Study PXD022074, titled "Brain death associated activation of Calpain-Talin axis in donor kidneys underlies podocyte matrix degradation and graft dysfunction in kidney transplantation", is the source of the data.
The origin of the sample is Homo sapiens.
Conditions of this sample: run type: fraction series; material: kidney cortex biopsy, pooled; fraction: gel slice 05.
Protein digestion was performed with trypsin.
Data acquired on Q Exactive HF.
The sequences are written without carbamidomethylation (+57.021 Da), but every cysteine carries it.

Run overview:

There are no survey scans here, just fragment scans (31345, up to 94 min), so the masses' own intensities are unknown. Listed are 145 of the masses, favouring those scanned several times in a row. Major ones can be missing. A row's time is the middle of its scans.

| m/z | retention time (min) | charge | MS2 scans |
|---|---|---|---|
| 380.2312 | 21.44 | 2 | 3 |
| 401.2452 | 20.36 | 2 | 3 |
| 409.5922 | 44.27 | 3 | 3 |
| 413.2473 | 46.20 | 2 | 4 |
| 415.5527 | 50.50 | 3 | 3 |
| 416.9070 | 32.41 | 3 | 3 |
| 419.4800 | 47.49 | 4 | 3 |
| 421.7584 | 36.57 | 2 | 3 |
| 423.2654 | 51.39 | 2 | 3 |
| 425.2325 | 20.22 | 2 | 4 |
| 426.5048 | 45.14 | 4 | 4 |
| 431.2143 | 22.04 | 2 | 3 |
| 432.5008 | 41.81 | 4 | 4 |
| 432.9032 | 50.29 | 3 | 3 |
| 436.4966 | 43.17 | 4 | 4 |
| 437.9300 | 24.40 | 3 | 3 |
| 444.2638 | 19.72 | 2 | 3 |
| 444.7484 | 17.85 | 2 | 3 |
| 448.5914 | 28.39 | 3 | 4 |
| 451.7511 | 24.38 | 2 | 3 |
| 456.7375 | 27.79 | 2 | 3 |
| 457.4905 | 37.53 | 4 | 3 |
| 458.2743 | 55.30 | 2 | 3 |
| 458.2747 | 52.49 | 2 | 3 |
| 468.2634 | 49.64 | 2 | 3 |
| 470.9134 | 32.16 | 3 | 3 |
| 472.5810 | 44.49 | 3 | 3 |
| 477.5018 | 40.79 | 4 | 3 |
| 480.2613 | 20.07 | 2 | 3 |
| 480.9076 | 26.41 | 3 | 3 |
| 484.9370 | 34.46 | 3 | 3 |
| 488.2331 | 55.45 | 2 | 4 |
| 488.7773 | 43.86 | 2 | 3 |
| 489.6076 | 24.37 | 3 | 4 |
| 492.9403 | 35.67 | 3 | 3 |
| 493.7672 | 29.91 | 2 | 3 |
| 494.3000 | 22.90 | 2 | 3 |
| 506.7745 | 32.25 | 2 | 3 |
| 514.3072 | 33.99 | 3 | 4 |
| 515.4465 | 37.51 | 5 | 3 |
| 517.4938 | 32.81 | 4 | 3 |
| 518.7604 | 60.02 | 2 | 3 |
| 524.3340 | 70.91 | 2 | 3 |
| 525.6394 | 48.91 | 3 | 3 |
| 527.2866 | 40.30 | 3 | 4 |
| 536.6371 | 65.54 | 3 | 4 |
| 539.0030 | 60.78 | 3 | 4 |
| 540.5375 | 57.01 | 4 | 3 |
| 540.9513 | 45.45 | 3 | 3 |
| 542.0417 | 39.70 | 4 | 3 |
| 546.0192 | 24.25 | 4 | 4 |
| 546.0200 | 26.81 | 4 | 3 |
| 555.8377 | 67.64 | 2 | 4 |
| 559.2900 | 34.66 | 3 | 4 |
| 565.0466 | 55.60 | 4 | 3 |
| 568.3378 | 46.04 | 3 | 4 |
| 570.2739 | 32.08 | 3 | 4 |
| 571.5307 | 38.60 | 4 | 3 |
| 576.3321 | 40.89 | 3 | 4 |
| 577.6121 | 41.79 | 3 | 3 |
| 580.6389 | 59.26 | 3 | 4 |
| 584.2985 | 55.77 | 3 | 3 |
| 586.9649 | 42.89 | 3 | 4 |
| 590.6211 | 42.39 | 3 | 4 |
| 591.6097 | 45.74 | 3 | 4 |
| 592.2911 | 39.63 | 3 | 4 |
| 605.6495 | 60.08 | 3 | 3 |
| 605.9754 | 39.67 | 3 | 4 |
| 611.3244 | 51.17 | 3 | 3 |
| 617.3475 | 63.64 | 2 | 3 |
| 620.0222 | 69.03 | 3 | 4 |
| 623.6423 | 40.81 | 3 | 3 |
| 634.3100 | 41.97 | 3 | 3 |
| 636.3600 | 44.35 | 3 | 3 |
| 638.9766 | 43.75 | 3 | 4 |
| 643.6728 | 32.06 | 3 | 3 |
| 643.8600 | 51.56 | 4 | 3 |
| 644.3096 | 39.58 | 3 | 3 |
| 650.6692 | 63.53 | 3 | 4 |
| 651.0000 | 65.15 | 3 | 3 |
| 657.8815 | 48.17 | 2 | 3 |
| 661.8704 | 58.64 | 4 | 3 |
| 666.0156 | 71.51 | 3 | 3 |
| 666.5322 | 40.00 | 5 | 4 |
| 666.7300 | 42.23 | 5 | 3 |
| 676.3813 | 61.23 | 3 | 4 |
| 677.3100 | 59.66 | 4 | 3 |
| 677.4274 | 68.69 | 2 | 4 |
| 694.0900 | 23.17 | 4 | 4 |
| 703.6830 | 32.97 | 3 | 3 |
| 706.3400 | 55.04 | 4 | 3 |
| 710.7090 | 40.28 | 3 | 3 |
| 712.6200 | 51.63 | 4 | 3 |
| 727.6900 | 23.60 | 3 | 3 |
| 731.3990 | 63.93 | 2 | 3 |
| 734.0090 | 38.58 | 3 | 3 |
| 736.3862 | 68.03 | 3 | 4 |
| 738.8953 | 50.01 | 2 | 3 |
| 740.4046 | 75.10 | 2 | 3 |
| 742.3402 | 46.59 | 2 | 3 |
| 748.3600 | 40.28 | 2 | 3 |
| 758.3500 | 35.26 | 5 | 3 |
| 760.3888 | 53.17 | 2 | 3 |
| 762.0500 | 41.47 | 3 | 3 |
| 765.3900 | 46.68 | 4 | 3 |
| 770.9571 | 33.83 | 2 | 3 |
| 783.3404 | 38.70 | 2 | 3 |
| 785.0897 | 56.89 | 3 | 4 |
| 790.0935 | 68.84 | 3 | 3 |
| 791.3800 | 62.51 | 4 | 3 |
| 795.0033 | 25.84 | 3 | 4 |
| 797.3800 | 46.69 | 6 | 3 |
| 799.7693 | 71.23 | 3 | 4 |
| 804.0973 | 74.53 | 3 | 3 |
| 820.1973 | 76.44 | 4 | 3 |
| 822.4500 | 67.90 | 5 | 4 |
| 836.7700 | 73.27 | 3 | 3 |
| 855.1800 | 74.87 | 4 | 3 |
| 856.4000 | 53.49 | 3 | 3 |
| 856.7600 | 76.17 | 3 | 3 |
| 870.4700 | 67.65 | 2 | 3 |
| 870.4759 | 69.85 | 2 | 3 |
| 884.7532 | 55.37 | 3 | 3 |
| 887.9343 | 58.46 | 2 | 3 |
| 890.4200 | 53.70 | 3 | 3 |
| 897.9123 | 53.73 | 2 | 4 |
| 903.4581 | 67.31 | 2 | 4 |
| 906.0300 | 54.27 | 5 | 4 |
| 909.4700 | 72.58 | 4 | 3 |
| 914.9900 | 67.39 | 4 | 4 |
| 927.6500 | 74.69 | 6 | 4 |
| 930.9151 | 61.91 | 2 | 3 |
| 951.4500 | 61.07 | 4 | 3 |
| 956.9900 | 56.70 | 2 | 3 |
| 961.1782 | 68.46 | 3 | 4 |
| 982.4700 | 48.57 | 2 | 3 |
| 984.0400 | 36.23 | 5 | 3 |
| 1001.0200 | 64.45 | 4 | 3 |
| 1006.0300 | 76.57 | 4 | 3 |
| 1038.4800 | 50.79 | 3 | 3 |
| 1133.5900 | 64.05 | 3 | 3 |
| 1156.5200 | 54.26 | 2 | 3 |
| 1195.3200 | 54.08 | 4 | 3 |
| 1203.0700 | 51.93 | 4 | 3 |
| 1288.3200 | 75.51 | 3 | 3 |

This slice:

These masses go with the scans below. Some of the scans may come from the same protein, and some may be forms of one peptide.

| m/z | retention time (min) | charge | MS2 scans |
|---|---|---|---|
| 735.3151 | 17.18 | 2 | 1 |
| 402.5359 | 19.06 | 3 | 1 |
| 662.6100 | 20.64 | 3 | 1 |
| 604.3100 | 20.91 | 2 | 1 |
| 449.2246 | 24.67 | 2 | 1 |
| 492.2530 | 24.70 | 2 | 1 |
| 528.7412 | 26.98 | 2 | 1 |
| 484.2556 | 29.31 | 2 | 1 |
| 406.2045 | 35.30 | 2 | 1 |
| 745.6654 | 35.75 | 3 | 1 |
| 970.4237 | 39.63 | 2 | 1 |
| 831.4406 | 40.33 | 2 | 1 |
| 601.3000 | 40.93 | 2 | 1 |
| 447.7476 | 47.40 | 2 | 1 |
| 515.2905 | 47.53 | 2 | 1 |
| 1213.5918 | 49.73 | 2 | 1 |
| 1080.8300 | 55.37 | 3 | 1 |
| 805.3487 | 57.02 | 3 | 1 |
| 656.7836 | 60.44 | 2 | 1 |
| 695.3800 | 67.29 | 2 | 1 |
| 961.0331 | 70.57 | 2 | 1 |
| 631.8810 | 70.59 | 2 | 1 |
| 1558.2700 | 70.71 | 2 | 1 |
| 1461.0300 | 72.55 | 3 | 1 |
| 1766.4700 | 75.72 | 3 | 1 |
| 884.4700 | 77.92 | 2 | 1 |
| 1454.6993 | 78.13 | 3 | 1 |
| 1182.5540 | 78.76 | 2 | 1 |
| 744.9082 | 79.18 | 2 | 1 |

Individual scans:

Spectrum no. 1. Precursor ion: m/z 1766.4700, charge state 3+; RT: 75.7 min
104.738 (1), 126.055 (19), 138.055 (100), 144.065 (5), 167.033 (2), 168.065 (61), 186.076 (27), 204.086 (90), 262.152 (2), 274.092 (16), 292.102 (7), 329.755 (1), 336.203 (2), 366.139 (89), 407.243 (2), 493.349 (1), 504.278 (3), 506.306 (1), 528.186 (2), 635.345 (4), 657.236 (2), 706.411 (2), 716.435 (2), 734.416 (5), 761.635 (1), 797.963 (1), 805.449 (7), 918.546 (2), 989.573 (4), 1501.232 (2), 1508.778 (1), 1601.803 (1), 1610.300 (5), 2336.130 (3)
Peptide: VVHAVEVALATFNAESN[Glycan:HexNAc5Hex6NeuAc1]GSYLQLVEISR via the M+2 peak
Confidence: 90%
Annotation: 138.06 is oxonium HexNAc fragment | 204.09 is oxonium HexNAc | 366.14 is oxonium HexHexNAc | 168.07 is oxonium HexNAc-2H2O | 186.08 is oxonium HexNAc-H2O | 274.09 is oxonium NeuAc-H2O | 805.45 is b8+ | 292.10 is oxonium NeuAc | 144.07 is oxonium HexNAc fragment | 734.42 is b7+ | 1610.30 is Y1++ | 635.35 is b6+ | 989.57 is b10+ | 504.28 is y4+ | 918.55 is b9+ | 716.44 is y6+ | 657.24 is oxonium HexHexNAcNeuAc | 336.20 is b3+ | 262.15 is y2+ | 528.19 is oxonium Hex2HexNAc | 407.24 is b4+ | 1508.78 is Y0++ | 506.31 is b5+

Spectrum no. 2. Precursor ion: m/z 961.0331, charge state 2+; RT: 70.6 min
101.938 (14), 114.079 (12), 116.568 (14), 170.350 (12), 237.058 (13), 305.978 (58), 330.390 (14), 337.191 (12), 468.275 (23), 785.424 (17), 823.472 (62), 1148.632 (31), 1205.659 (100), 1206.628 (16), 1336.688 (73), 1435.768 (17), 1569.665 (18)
Peptide: SALTLVMGPLDNPNPILR
Confidence: 90%
Annotation: 1205.66 is y11+ | 1336.69 is y12+ | 823.47 is y7+ | 1148.63 is y10+ | 468.28 is b5-H2O+ | 1435.77 is y13+

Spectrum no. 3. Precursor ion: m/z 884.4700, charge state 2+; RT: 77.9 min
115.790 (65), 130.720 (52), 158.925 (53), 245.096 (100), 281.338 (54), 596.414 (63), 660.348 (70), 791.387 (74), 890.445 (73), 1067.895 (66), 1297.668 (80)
Peptide: ILPM[Oxidation]FFIVMPGMISR
Confidence: 90%
Annotation: 1297.67 is y11+ | 791.39 is y7+ | 890.45 is y8+ | 660.35 is y6+

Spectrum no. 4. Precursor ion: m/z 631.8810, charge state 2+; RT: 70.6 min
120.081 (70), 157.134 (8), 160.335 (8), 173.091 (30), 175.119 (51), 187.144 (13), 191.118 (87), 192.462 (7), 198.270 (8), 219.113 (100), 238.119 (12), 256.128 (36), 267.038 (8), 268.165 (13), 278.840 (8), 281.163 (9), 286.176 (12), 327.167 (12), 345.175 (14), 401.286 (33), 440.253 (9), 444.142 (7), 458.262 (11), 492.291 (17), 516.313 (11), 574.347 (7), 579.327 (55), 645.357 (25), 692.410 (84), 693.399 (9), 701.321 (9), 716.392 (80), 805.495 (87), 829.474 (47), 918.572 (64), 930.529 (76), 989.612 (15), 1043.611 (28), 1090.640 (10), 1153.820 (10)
Peptide: ATTALLLSFLGR
Confidence: 90%
Annotation: 805.50 is y7+ | 692.41 is y6+ | 120.08 is imm(F) | 918.57 is y8+ | 579.33 is y5+ | 175.12 is y1+ | 256.13 is b3-H2O+ | 173.09 is b2+ | 492.29 is y4+ | 989.61 is y9+ | 345.18 is b4+ | 268.17 is int TAL-H2O | 286.18 is int TAL | 327.17 is b4-H2O+ | 458.26 is b5+ | 440.25 is b5-H2O+

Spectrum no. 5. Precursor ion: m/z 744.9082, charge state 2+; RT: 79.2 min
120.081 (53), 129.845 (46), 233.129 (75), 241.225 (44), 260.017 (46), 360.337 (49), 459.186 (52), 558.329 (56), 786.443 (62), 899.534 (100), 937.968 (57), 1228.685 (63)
Peptide: [Acetyl]-AFSELLDLVGGLGR
Confidence: 90%
Annotation: 899.53 is y9+ | 233.13 is a2+ | 1228.69 is y12+ | 786.44 is y8+ | 558.33 is y6+ | 120.08 is imm(F) | 459.19 is b4-H2O+

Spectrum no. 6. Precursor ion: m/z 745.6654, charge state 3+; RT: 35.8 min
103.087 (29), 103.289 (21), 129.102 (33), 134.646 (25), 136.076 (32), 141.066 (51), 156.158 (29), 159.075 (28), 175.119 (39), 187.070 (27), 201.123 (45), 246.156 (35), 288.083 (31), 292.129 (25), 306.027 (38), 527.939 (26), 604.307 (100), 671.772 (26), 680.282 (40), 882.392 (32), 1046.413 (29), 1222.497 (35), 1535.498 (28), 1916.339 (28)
Peptide: ADDGLYQLHCQNSEGTAEAR
Confidence: 90%
Annotation: 604.31 is y6+ | 680.28 is y12++ | 175.12 is y1+ | 246.16 is y2+ | 1222.50 is y11+ | 136.08 is imm(Y) | 882.39 is y15++ | 288.08 is int DDG | 159.08 is a2+ | 187.07 is b2+ | 671.77 is y12-NH3++ | 292.13 is int YQ

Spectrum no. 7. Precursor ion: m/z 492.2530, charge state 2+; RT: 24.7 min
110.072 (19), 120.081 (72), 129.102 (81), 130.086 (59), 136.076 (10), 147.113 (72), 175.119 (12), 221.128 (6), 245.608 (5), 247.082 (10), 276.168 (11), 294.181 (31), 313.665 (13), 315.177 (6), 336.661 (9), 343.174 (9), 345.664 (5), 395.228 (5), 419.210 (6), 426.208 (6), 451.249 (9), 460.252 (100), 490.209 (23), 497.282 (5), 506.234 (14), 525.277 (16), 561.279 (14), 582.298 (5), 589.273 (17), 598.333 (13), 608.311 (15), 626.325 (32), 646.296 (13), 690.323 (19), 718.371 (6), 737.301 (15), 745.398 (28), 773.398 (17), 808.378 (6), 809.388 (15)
Peptide: RGEM[Oxidation]VTFK
Confidence: 99%
Annotation: 460.25 is precursor-CH4SO++ | 129.10 is y1-H2O+ | 147.11 is y1+ | 120.08 is imm(F) | 130.09 is y1-NH3+ | 626.33 is b6-CH4SO+ | 294.18 is y2+ | 490.21 is b4+ | 690.32 is b6+ | 773.40 is b7-CH4SO+ | 589.27 is b5+ | 525.28 is b5-CH4SO+ | 809.39 is y7-H2O+ | 561.28 is a5+ | 276.17 is y2-H2O+ | 336.66 is b6-H2O++ | 343.17 is b3+ | 315.18 is a3+ | 426.21 is b4-CH4SO+ | 395.23 is y3+ | 345.66 is b6++ | 245.61 is b4++

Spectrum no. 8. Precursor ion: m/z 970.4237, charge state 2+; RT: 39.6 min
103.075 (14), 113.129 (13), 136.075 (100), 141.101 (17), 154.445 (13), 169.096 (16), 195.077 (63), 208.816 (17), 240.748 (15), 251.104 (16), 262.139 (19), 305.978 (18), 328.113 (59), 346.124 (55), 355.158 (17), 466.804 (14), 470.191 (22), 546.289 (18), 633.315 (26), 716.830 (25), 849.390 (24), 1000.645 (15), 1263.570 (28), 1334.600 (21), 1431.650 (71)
Peptide: ETDYPAGEDLSESGQVDK
Confidence: 90%
Annotation: 136.08 is imm(Y) | 1431.65 is y14+ | 328.11 is b3-H2O+ | 346.12 is b3+ | 1263.57 is y12+ | 633.32 is y6+ | 849.39 is y8+ | 1334.60 is y13+ | 262.14 is y2+ | 546.29 is y5+ | 355.16 is int PAGE | 141.10 is int PA-CO | 169.10 is int PA

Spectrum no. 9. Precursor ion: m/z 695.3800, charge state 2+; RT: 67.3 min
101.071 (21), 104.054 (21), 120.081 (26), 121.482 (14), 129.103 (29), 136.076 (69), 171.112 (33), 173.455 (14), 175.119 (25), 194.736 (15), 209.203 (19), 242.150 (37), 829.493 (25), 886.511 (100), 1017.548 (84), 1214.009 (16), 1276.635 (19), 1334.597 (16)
Peptide: LGAMMGPLILMSR
Confidence: 90%
Annotation: 886.51 is y8+ | 1017.55 is y9+ | 242.15 is b3+ | 171.11 is b2+ | 829.49 is y7+ | 175.12 is y1+ | 104.05 is imm(M) | 1276.64 is y12+

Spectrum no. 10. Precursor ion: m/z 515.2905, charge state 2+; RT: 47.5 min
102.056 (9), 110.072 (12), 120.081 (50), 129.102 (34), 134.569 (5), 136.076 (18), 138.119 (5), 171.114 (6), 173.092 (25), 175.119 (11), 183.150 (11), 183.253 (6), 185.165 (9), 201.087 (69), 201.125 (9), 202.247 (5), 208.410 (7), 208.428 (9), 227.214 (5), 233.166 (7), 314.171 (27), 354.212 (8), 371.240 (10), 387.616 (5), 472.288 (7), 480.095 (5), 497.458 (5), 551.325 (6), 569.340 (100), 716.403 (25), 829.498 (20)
Peptide: AELFPTPVR
Confidence: 99%
Annotation: 569.34 is y5+ | 201.09 is b2+ | 120.08 is imm(F) | 314.17 is b3+ | 716.40 is y6+ | 173.09 is a2+ | 829.50 is y7+ | 175.12 is y1+ | 371.24 is y3+ | 102.06 is imm(E) | 354.21 is y3-NH3+ | 472.29 is y4+ | 551.33 is y5-H2O+

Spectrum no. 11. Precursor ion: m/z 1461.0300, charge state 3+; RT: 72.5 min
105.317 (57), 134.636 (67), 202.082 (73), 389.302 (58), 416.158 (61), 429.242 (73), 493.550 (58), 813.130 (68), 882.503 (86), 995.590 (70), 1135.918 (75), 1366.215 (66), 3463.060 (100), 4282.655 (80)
Peptide: NSMTFSGPVEDM[Oxidation]FGYTVQQYENEEGKWVLIGSPLVGQPK via the M+3 peak
Confidence: 45%
Also possible: NSMTFSGP[Oxidation]VEDMFGYTVQQYENEEGKWVLIGSPLVGQPK via the M+3 peak (confidence 5%)
Same sequence; the site is what is uncertain.
Annotation for the first candidate: 882.50 is y9+ | 202.08 is b2+ | 429.24 is y4+ | 995.59 is y10+ | 416.16 is b4-H2O+

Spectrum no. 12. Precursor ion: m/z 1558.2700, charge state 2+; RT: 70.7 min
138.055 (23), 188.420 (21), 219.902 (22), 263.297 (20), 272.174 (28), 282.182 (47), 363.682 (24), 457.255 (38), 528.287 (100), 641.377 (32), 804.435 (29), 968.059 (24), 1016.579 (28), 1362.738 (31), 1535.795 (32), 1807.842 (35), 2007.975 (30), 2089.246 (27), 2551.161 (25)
Peptide: NEPLASYLGYTVNSATASSGDVLYIAGQPR via the M+1 peak
Confidence: 30%
Also possible: NEPLASYLGYTVN[Deamidated]SATASSGDVLYIAGQPR (confidence 20%); N[Deamidated]EPLASYLGYTVNSATASSGDVLYIAGQPR (confidence 10%)
A deamidated peptide is hard to tell from a heavier isotope of the unmodified one.
Annotation for the first candidate: 528.29 is y5+ | 282.18 is int PLA | 457.26 is y4+ | 641.38 is y6+ | 804.44 is y7+ | 272.17 is y2+ | 1016.58 is y9+

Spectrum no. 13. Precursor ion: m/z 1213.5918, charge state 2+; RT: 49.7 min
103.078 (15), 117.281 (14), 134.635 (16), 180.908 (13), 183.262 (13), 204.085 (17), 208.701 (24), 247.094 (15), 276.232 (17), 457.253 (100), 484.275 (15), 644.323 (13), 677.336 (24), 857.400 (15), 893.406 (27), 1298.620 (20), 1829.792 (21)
Peptide: AVLEALGSCLNNKYSEGYPGQR
Confidence: 90%
Annotation: 457.25 is y4+ | 893.41 is y8+ | 677.34 is y6+ | 1829.79 is y16+ | 1298.62 is y11+ | 484.28 is b5+

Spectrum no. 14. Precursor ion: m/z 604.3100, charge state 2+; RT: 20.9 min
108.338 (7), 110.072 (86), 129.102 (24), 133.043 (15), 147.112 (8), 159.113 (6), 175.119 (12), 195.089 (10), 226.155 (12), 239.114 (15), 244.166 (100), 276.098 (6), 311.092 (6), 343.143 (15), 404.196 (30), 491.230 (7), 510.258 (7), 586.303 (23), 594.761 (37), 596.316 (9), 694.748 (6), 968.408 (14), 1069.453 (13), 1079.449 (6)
Peptide: KPGFTVSCSPK
Confidence: 90%
Annotation: 244.17 is y2+ | 129.10 is y1-H2O+ | 133.04 is imm(C(cam)) | 226.16 is b2+ | 147.11 is y1+ | 491.23 is y4+

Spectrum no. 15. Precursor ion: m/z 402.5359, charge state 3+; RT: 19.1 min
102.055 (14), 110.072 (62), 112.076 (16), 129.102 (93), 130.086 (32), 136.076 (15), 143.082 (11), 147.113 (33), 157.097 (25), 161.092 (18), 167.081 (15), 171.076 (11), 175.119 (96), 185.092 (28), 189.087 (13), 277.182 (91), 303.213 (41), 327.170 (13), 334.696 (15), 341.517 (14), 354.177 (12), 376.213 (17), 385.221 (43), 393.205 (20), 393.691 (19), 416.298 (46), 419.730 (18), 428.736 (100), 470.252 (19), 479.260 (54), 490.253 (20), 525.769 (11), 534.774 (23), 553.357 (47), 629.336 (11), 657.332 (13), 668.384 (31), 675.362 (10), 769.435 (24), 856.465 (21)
Peptide: M[Oxidation]TTSTDHLKR
Confidence: 99%
Annotation: 428.74 is y7++ | 175.12 is y1+ | 277.18 is y4++ | 110.07 is imm(H) | 479.26 is y8++ | 553.36 is y4+ | 416.30 is y3+ | 385.22 is y6++ | 303.21 is y2+ | 668.38 is y5+ | 185.09 is b2-CH4SO+ | 769.44 is y6+ | 856.47 is y7+ | 470.25 is y8-H2O++ | 161.09 is int TS-CO | 419.73 is y7-H2O++ | 376.21 is y6-H2O++ | 334.70 is y5++ | 189.09 is int TS | 171.08 is int TS-H2O

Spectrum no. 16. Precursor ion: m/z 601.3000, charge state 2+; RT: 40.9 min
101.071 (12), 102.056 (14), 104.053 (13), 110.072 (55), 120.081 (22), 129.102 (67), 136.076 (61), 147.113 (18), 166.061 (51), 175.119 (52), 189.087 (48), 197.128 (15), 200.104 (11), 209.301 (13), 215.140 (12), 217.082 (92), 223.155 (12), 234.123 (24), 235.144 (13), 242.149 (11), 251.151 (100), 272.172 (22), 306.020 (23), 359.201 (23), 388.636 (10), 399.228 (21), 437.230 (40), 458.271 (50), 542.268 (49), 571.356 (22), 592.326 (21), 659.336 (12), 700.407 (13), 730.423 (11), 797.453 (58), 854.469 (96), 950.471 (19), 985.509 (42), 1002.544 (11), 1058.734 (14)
Peptide: SEMGPELVSPR
Confidence: 99%
Annotation: 854.47 is y8+ | 217.08 is b2+ | 797.45 is y7+ | 175.12 is y1+ | 458.27 is y4+ | 189.09 is a2+ | 985.51 is y9+ | 359.20 is y3+ | 272.17 is y2+ | 571.36 is y5+ | 399.23 is y7++ | 102.06 is imm(E) | 104.05 is imm(M) | 700.41 is y6+

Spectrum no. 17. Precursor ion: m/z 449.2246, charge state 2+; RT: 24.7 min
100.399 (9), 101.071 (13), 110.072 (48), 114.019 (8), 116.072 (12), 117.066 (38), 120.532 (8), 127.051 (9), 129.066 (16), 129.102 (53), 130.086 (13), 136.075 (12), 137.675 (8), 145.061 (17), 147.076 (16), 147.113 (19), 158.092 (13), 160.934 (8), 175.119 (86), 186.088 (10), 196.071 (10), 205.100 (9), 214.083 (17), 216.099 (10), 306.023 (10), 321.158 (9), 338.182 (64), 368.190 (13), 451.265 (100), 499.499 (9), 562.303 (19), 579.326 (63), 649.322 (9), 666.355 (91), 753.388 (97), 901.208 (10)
Peptide: GSSSQLYR
Confidence: 99%
Annotation: 451.27 is y3+ | 753.39 is y6+ | 666.36 is y5+ | 175.12 is y1+ | 338.18 is y2+ | 579.33 is y4+ | 117.07 is a2+ | 562.30 is y4-NH3+ | 145.06 is b2+ | 214.08 is b3-H2O+ | 101.07 is imm(Q) | 158.09 is y1-NH3+ | 368.19 is y6-H2O++ | 136.08 is imm(Y) | 216.10 is int SQ | 127.05 is b2-H2O+ | 321.16 is y2-NH3+

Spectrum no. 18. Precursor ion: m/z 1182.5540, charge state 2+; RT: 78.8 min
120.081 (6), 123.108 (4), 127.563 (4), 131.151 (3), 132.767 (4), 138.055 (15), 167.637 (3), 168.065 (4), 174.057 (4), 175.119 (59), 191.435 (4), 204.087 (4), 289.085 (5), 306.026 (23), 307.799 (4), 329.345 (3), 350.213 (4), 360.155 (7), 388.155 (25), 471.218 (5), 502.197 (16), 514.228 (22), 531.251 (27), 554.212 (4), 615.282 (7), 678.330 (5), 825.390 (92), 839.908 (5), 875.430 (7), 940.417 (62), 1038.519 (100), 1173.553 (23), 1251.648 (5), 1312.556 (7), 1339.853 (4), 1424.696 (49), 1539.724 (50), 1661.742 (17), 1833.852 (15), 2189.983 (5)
Peptide: [Acetyl]-MDVNIAPLRAWDDFFPGSDR
Confidence: 99%
Annotation: 1038.52 is y18++ | 825.39 is y7+ | 940.42 is y8+ | 175.12 is y1+ | 1539.72 is b13+ | 1424.70 is b12+ | 531.25 is y5+ | 388.16 is b3+ | 1173.55 is precursor-H2O++ | 514.23 is y5-NH3+ | 502.20 is b4+ | 1833.85 is b15+ | 875.43 is y15++ | 615.28 is b5+ | 1312.56 is y11+ | 360.16 is a3+ | 120.08 is imm(F) | 2189.98 is b19+ | 289.09 is b2+ | 839.91 is y14++ | 678.33 is y6+ | 174.06 is b1+

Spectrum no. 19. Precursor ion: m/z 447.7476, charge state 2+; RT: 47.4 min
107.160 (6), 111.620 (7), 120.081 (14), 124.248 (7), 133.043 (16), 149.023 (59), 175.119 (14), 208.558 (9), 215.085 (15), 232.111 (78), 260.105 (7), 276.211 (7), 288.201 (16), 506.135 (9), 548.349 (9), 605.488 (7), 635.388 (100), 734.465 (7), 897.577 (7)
Peptide: CVSFILR
Confidence: 99%
Annotation: 635.39 is y5+ | 232.11 is a2+ | 133.04 is a1+ | 288.20 is y2+ | 175.12 is y1+ | 120.08 is imm(F) | 548.35 is y4+ | 734.47 is y6+ | 260.11 is b2+

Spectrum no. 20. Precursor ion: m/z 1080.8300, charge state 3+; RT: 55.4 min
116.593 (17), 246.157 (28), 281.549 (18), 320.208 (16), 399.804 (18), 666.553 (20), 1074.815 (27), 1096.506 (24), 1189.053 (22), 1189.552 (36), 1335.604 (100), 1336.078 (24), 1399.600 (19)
Peptide: QAELEYEWDTVELQ[Deamidated]QEEQARPEYEAR
Confidence: 20%
Also possible: QAELEYEWDTVELQQ[Deamidated]EEQARPEYEAR (confidence 20%); QAELEYEWDTVELQQEEQ[Deamidated]ARPEYEAR (confidence 20%)
Same sequence; the site is what is uncertain.
Annotation for the first candidate: 1335.60 is y21++ | 1189.55 is y19++ | 246.16 is y2+ | 1074.82 is precursor-H2O+++ | 1096.51 is y18++

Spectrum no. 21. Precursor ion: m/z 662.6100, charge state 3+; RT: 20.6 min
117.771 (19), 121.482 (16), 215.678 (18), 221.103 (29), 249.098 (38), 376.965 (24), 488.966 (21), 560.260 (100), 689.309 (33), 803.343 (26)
Peptide: [Gln->pyro-Glu]-QHNSCTTENKNEPCGAR
Confidence: 90%
Annotation: 560.26 is y5+ | 249.10 is b2+ | 689.31 is y6+ | 221.10 is a2+ | 803.34 is y7+

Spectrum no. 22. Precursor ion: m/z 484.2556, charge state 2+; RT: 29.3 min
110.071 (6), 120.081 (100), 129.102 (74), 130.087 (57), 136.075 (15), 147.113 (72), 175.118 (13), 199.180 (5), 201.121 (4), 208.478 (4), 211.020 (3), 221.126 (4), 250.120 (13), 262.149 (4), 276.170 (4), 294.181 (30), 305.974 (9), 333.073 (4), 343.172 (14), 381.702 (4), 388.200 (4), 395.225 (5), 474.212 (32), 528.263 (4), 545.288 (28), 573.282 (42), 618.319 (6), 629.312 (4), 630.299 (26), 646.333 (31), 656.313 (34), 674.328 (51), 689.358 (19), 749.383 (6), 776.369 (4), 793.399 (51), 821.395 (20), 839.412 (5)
Against scan 7, this peptide measures about 15.99 Da lighter. The peaks in common include scan 7's b3+, y1+, y2+ and y3+. Shifted by that mass: scan 7's b4+ to 474.21, b5+ to 573.28, b6+ to 674.33.
Peptide: RGEMVTFK
Confidence: 99%
Annotation: 120.08 is imm(F) | 129.10 is y1-H2O+ | 147.11 is y1+ | 130.09 is y1-NH3+ | 793.40 is a7+ | 674.33 is b6+ | 573.28 is b5+ | 656.31 is b6-H2O+ | 474.21 is b4+ | 646.33 is a6+ | 294.18 is y2+ | 545.29 is a5+ | 821.40 is b7+ | 343.17 is b3+ | 395.23 is y3+ | 276.17 is y2-H2O+ | 201.12 is int VT

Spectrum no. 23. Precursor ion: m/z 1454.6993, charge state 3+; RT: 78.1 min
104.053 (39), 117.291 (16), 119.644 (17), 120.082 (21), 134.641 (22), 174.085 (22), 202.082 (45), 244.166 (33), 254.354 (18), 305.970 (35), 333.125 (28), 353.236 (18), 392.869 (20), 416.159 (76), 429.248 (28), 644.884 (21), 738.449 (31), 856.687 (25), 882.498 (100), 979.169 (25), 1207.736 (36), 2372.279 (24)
Peptide: NSMTFSGPVEDMFGYTVQQYENEEGKWVLIGSPLVGQPK
Confidence: 60%
Annotation: 882.50 is y9+ | 416.16 is b4-H2O+ | 202.08 is b2+ | 104.05 is imm(M) | 1207.74 is y12+ | 244.17 is y2+ | 738.45 is y7+ | 429.25 is y4+ | 333.13 is b3+ | 174.09 is a2+ | 120.08 is imm(F)

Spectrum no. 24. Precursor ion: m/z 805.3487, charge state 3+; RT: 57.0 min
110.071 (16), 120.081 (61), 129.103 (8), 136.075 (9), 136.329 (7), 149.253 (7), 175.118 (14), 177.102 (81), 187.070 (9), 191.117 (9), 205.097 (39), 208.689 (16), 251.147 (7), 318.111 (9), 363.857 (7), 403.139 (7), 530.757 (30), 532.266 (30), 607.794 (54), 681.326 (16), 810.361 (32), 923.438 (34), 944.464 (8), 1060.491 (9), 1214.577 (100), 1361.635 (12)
Peptide: GFTGEDEDMAFPGHLYDEVER
Confidence: 90%
Annotation: 1214.58 is y10+ | 177.10 is a2+ | 120.08 is imm(F) | 607.79 is y10++ | 205.10 is b2+ | 923.44 is y7+ | 810.36 is y6+ | 532.27 is y4+ | 530.76 is y8++ | 110.07 is imm(H) | 681.33 is y11++ | 175.12 is y1+ | 1361.64 is y11+ | 1060.49 is y8+ | 136.08 is imm(Y) | 187.07 is int GE | 318.11 is int DMA

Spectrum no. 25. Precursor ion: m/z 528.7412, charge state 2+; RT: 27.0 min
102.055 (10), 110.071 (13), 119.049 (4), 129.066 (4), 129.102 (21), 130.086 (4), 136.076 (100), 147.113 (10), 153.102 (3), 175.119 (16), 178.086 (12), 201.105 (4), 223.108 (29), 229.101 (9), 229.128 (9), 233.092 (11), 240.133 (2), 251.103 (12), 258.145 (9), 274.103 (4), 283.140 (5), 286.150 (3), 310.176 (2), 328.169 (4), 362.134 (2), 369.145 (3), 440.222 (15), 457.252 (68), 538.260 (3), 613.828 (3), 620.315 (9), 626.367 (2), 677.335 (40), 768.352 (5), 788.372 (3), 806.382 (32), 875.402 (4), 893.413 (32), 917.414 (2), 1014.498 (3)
Compared with scan 13, this peptide measures about 1369.70 Da lighter. Shared peaks include scan 13's y4+, y6+ and y8+.
Peptide: YSEGYPGQR
Confidence: 99%
Annotation: 136.08 is imm(Y) | 457.25 is y4+ | 677.34 is y6+ | 893.41 is y8+ | 806.38 is y7+ | 223.11 is a2+ | 175.12 is y1+ | 440.22 is y4-NH3+ | 251.10 is b2+ | 233.09 is b2-H2O+ | 102.06 is imm(E) | 620.32 is y5+ | 229.13 is y4++ | 283.14 is int PGQ | 875.40 is y8-H2O+ | 274.10 is int SEG | 286.15 is y2-NH3+ | 788.37 is y7-H2O+ | 362.13 is b3-H2O+

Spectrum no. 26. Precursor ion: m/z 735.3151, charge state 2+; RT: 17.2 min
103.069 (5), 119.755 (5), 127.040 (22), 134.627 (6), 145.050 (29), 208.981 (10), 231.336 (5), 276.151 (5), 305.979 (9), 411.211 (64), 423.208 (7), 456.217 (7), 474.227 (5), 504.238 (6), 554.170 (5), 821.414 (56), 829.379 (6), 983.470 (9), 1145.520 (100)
Peptide: no peptide assigned

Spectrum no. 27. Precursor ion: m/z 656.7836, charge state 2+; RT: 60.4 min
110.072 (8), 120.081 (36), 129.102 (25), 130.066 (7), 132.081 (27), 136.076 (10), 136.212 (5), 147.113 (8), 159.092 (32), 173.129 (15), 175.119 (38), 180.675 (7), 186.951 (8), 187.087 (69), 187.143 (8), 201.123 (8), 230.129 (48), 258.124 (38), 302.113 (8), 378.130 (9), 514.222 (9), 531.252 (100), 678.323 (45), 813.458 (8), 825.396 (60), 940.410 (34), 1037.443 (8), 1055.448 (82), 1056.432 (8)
Against scan 18, the neutral mass is about 1051.54 Da lighter. The peaks in common include that scan's y1+, y5+, y6+, y7+ and y8+.
Peptide: AWDDFFPGSDR
Confidence: 99%
Annotation: 531.25 is y5+ | 1055.45 is y9+ | 825.40 is y7+ | 230.13 is a2+ | 678.32 is y6+ | 258.12 is b2+ | 175.12 is y1+ | 120.08 is imm(F) | 940.41 is y8+ | 159.09 is imm(W) | 514.22 is y5-NH3+ | 378.13 is int DDF | 302.11 is int WD | 1037.44 is y9-H2O+

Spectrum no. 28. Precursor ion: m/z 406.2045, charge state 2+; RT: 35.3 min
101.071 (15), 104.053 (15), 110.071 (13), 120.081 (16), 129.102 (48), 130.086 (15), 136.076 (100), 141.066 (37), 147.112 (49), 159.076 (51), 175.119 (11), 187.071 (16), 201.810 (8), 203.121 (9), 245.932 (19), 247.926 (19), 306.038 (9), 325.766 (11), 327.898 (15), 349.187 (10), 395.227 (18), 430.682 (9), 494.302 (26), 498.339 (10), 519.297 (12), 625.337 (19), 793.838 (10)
Against scan 22, the neutral mass is about 156.10 Da lighter. Recurring here: that scan's y1+ and y3+. Moved by the same mass: that scan's b3+ to 187.07 (b2+ here).
Peptide: GEMVTFK
Confidence: 98%
Annotation: 159.08 is a2+ | 147.11 is y1+ | 129.10 is y1-H2O+ | 494.30 is y4+ | 625.34 is y5+ | 395.23 is y3+ | 120.08 is imm(F) | 187.07 is b2+ | 130.09 is y1-NH3+ | 104.05 is imm(M)

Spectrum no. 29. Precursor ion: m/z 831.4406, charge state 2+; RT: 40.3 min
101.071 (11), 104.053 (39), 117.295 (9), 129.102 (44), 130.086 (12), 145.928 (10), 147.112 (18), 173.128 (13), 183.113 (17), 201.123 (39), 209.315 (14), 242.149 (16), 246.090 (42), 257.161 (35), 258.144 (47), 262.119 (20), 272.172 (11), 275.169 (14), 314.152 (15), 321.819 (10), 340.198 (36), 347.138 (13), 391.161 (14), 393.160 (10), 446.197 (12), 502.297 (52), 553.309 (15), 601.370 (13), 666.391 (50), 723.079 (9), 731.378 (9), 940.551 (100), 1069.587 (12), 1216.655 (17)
Peptide: VTMNFEPNKVNIQK
Confidence: 99%
Annotation: 940.55 is y8+ | 502.30 is y4+ | 666.39 is int PNKVNI | 258.14 is y2-NH3+ | 129.10 is y1-H2O+ | 246.09 is int MN | 104.05 is imm(M) | 201.12 is b2+ | 340.20 is int PNK | 257.16 is y2-H2O+ | 262.12 is int NF | 147.11 is y1+ | 183.11 is b2-H2O+ | 1216.66 is y10+ | 242.15 is int IQ | 553.31 is int PNKVN | 314.15 is b3-H2O+ | 391.16 is int NFE | 275.17 is y2+ | 601.37 is y5+ | 347.14 is int TMN | 173.13 is a2+ | 130.09 is y1-NH3+ | 1069.59 is y9+ | 101.07 is imm(Q) | 393.16 is int MNF | 731.38 is y12++

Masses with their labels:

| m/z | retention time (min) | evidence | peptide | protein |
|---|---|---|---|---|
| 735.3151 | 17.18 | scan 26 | no label | - |
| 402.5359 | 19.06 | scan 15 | M[Oxidation]TTSTDHLKR | ITGA1 |
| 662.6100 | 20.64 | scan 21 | [Gln->pyro-Glu]-QHNSCTTENKNEPCGAR | ITGA1 |
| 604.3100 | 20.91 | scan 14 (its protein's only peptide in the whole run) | KPGFTVSCSPK | AGBL2 (rests on one peptide) |
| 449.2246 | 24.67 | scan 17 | GSSSQLYR | HEATR5B |
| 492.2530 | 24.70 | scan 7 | RGEM[Oxidation]VTFK | ITGA1 |
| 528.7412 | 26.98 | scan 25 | YSEGYPGQR | SHMT1 |
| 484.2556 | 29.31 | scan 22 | RGEMVTFK | ITGA1 |
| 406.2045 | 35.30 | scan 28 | GEMVTFK | ITGA1 |
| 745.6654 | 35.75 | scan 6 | ADDGLYQLHCQNSEGTAEAR | NPHS1 |
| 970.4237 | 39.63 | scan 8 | ETDYPAGEDLSESGQVDK | SPAG9 |
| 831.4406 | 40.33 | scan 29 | VTMNFEPNKVNIQK | ITGA1 |
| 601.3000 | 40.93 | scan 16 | SEMGPELVSPR | NPHS1 |
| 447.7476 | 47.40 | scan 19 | CVSFILR | HEATR5B (or a close relative) |
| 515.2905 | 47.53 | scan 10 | AELFPTPVR | SLC22A11 |
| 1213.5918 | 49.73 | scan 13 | AVLEALGSCLNNKYSEGYPGQR | SHMT1 |
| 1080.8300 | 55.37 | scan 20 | QAELEYEWDTVELQ[Deamidated]QEEQARPEYEAR (only a guess) | ANO6, if the peptide is right |
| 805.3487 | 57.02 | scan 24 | GFTGEDEDMAFPGHLYDEVER | NPHS1 |
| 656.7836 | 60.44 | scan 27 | AWDDFFPGSDR | ARL6IP5 |
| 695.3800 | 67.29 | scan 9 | LGAMMGPLILMSR | SLC22A11 |
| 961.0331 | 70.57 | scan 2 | SALTLVMGPLDNPNPILR | HEATR5B |
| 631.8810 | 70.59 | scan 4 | ATTALLLSFLGR | SLC22A11 |
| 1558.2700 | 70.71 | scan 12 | NEPLASYLGYTVNSATASSGDVLYIAGQPR via the M+1 peak (only a guess) | ITGA1, if the peptide is right |
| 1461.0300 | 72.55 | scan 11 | NSMTFSGPVEDM[Oxidation]FGYTVQQYENEEGKWVLIGSPLVGQPK via the M+3 peak (only a guess) | ITGA1, if the peptide is right |
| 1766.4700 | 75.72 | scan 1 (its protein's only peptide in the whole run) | VVHAVEVALATFNAESN[Glycan:HexNAc5Hex6NeuAc1]GSYLQLVEISR via the M+2 peak | AHSG of Bos taurus, a contaminant (rests on one peptide) |
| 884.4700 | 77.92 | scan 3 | ILPM[Oxidation]FFIVMPGMISR | SLC5A9 |
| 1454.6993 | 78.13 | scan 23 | NSMTFSGPVEDMFGYTVQQYENEEGKWVLIGSPLVGQPK (uncertain) | ITGA1, if the peptide is right |
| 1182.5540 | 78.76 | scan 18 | [Acetyl]-MDVNIAPLRAWDDFFPGSDR | ARL6IP5 |
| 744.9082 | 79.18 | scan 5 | [Acetyl]-AFSELLDLVGGLGR | SLC22A12 |

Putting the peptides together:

- Scans 2, 17 and 19: 3 peptides of HEAT repeat-containing protein 5B (HEATR5B, Q9P2D3). These scans cover residues 356-362, 852-869 and 1404-1411 of its 2071 residues. 1 of the peptides could also come from a close relative.
- Scans 4, 9 and 10: 3 peptides of Solute carrier family 22 member 11 (SLC22A11, Q9NSA0). These scans cover residues 390-401, 453-461 and 474-486 of its 550 residues.
- Scans 6, 16 and 24: 3 peptides of Nephrin (NPHS1, O60500). These scans cover residues 116-126, 712-731 and 1161-1181 of its 1241 residues.
- Scans 7, 15, 21, 22, 28 and 29: 5 peptides of Integrin alpha-1 (ITGA1, P56199). These scans cover residues 554-570, 672-685, 895-902 and 1047-1056 of its 1179 residues. Scans 11, 12 and 23 may belong here too.
- Scans 13 and 25: 2 peptides of Serine hydroxymethyltransferase, cytosolic (SHMT1, P34896). These scans cover residues 60-81 of its 483 residues.
- Scans 18 and 27: 2 peptides of PRA1 family protein 3 (ARL6IP5, O75915). These scans cover residues 1-20 of its 188 residues.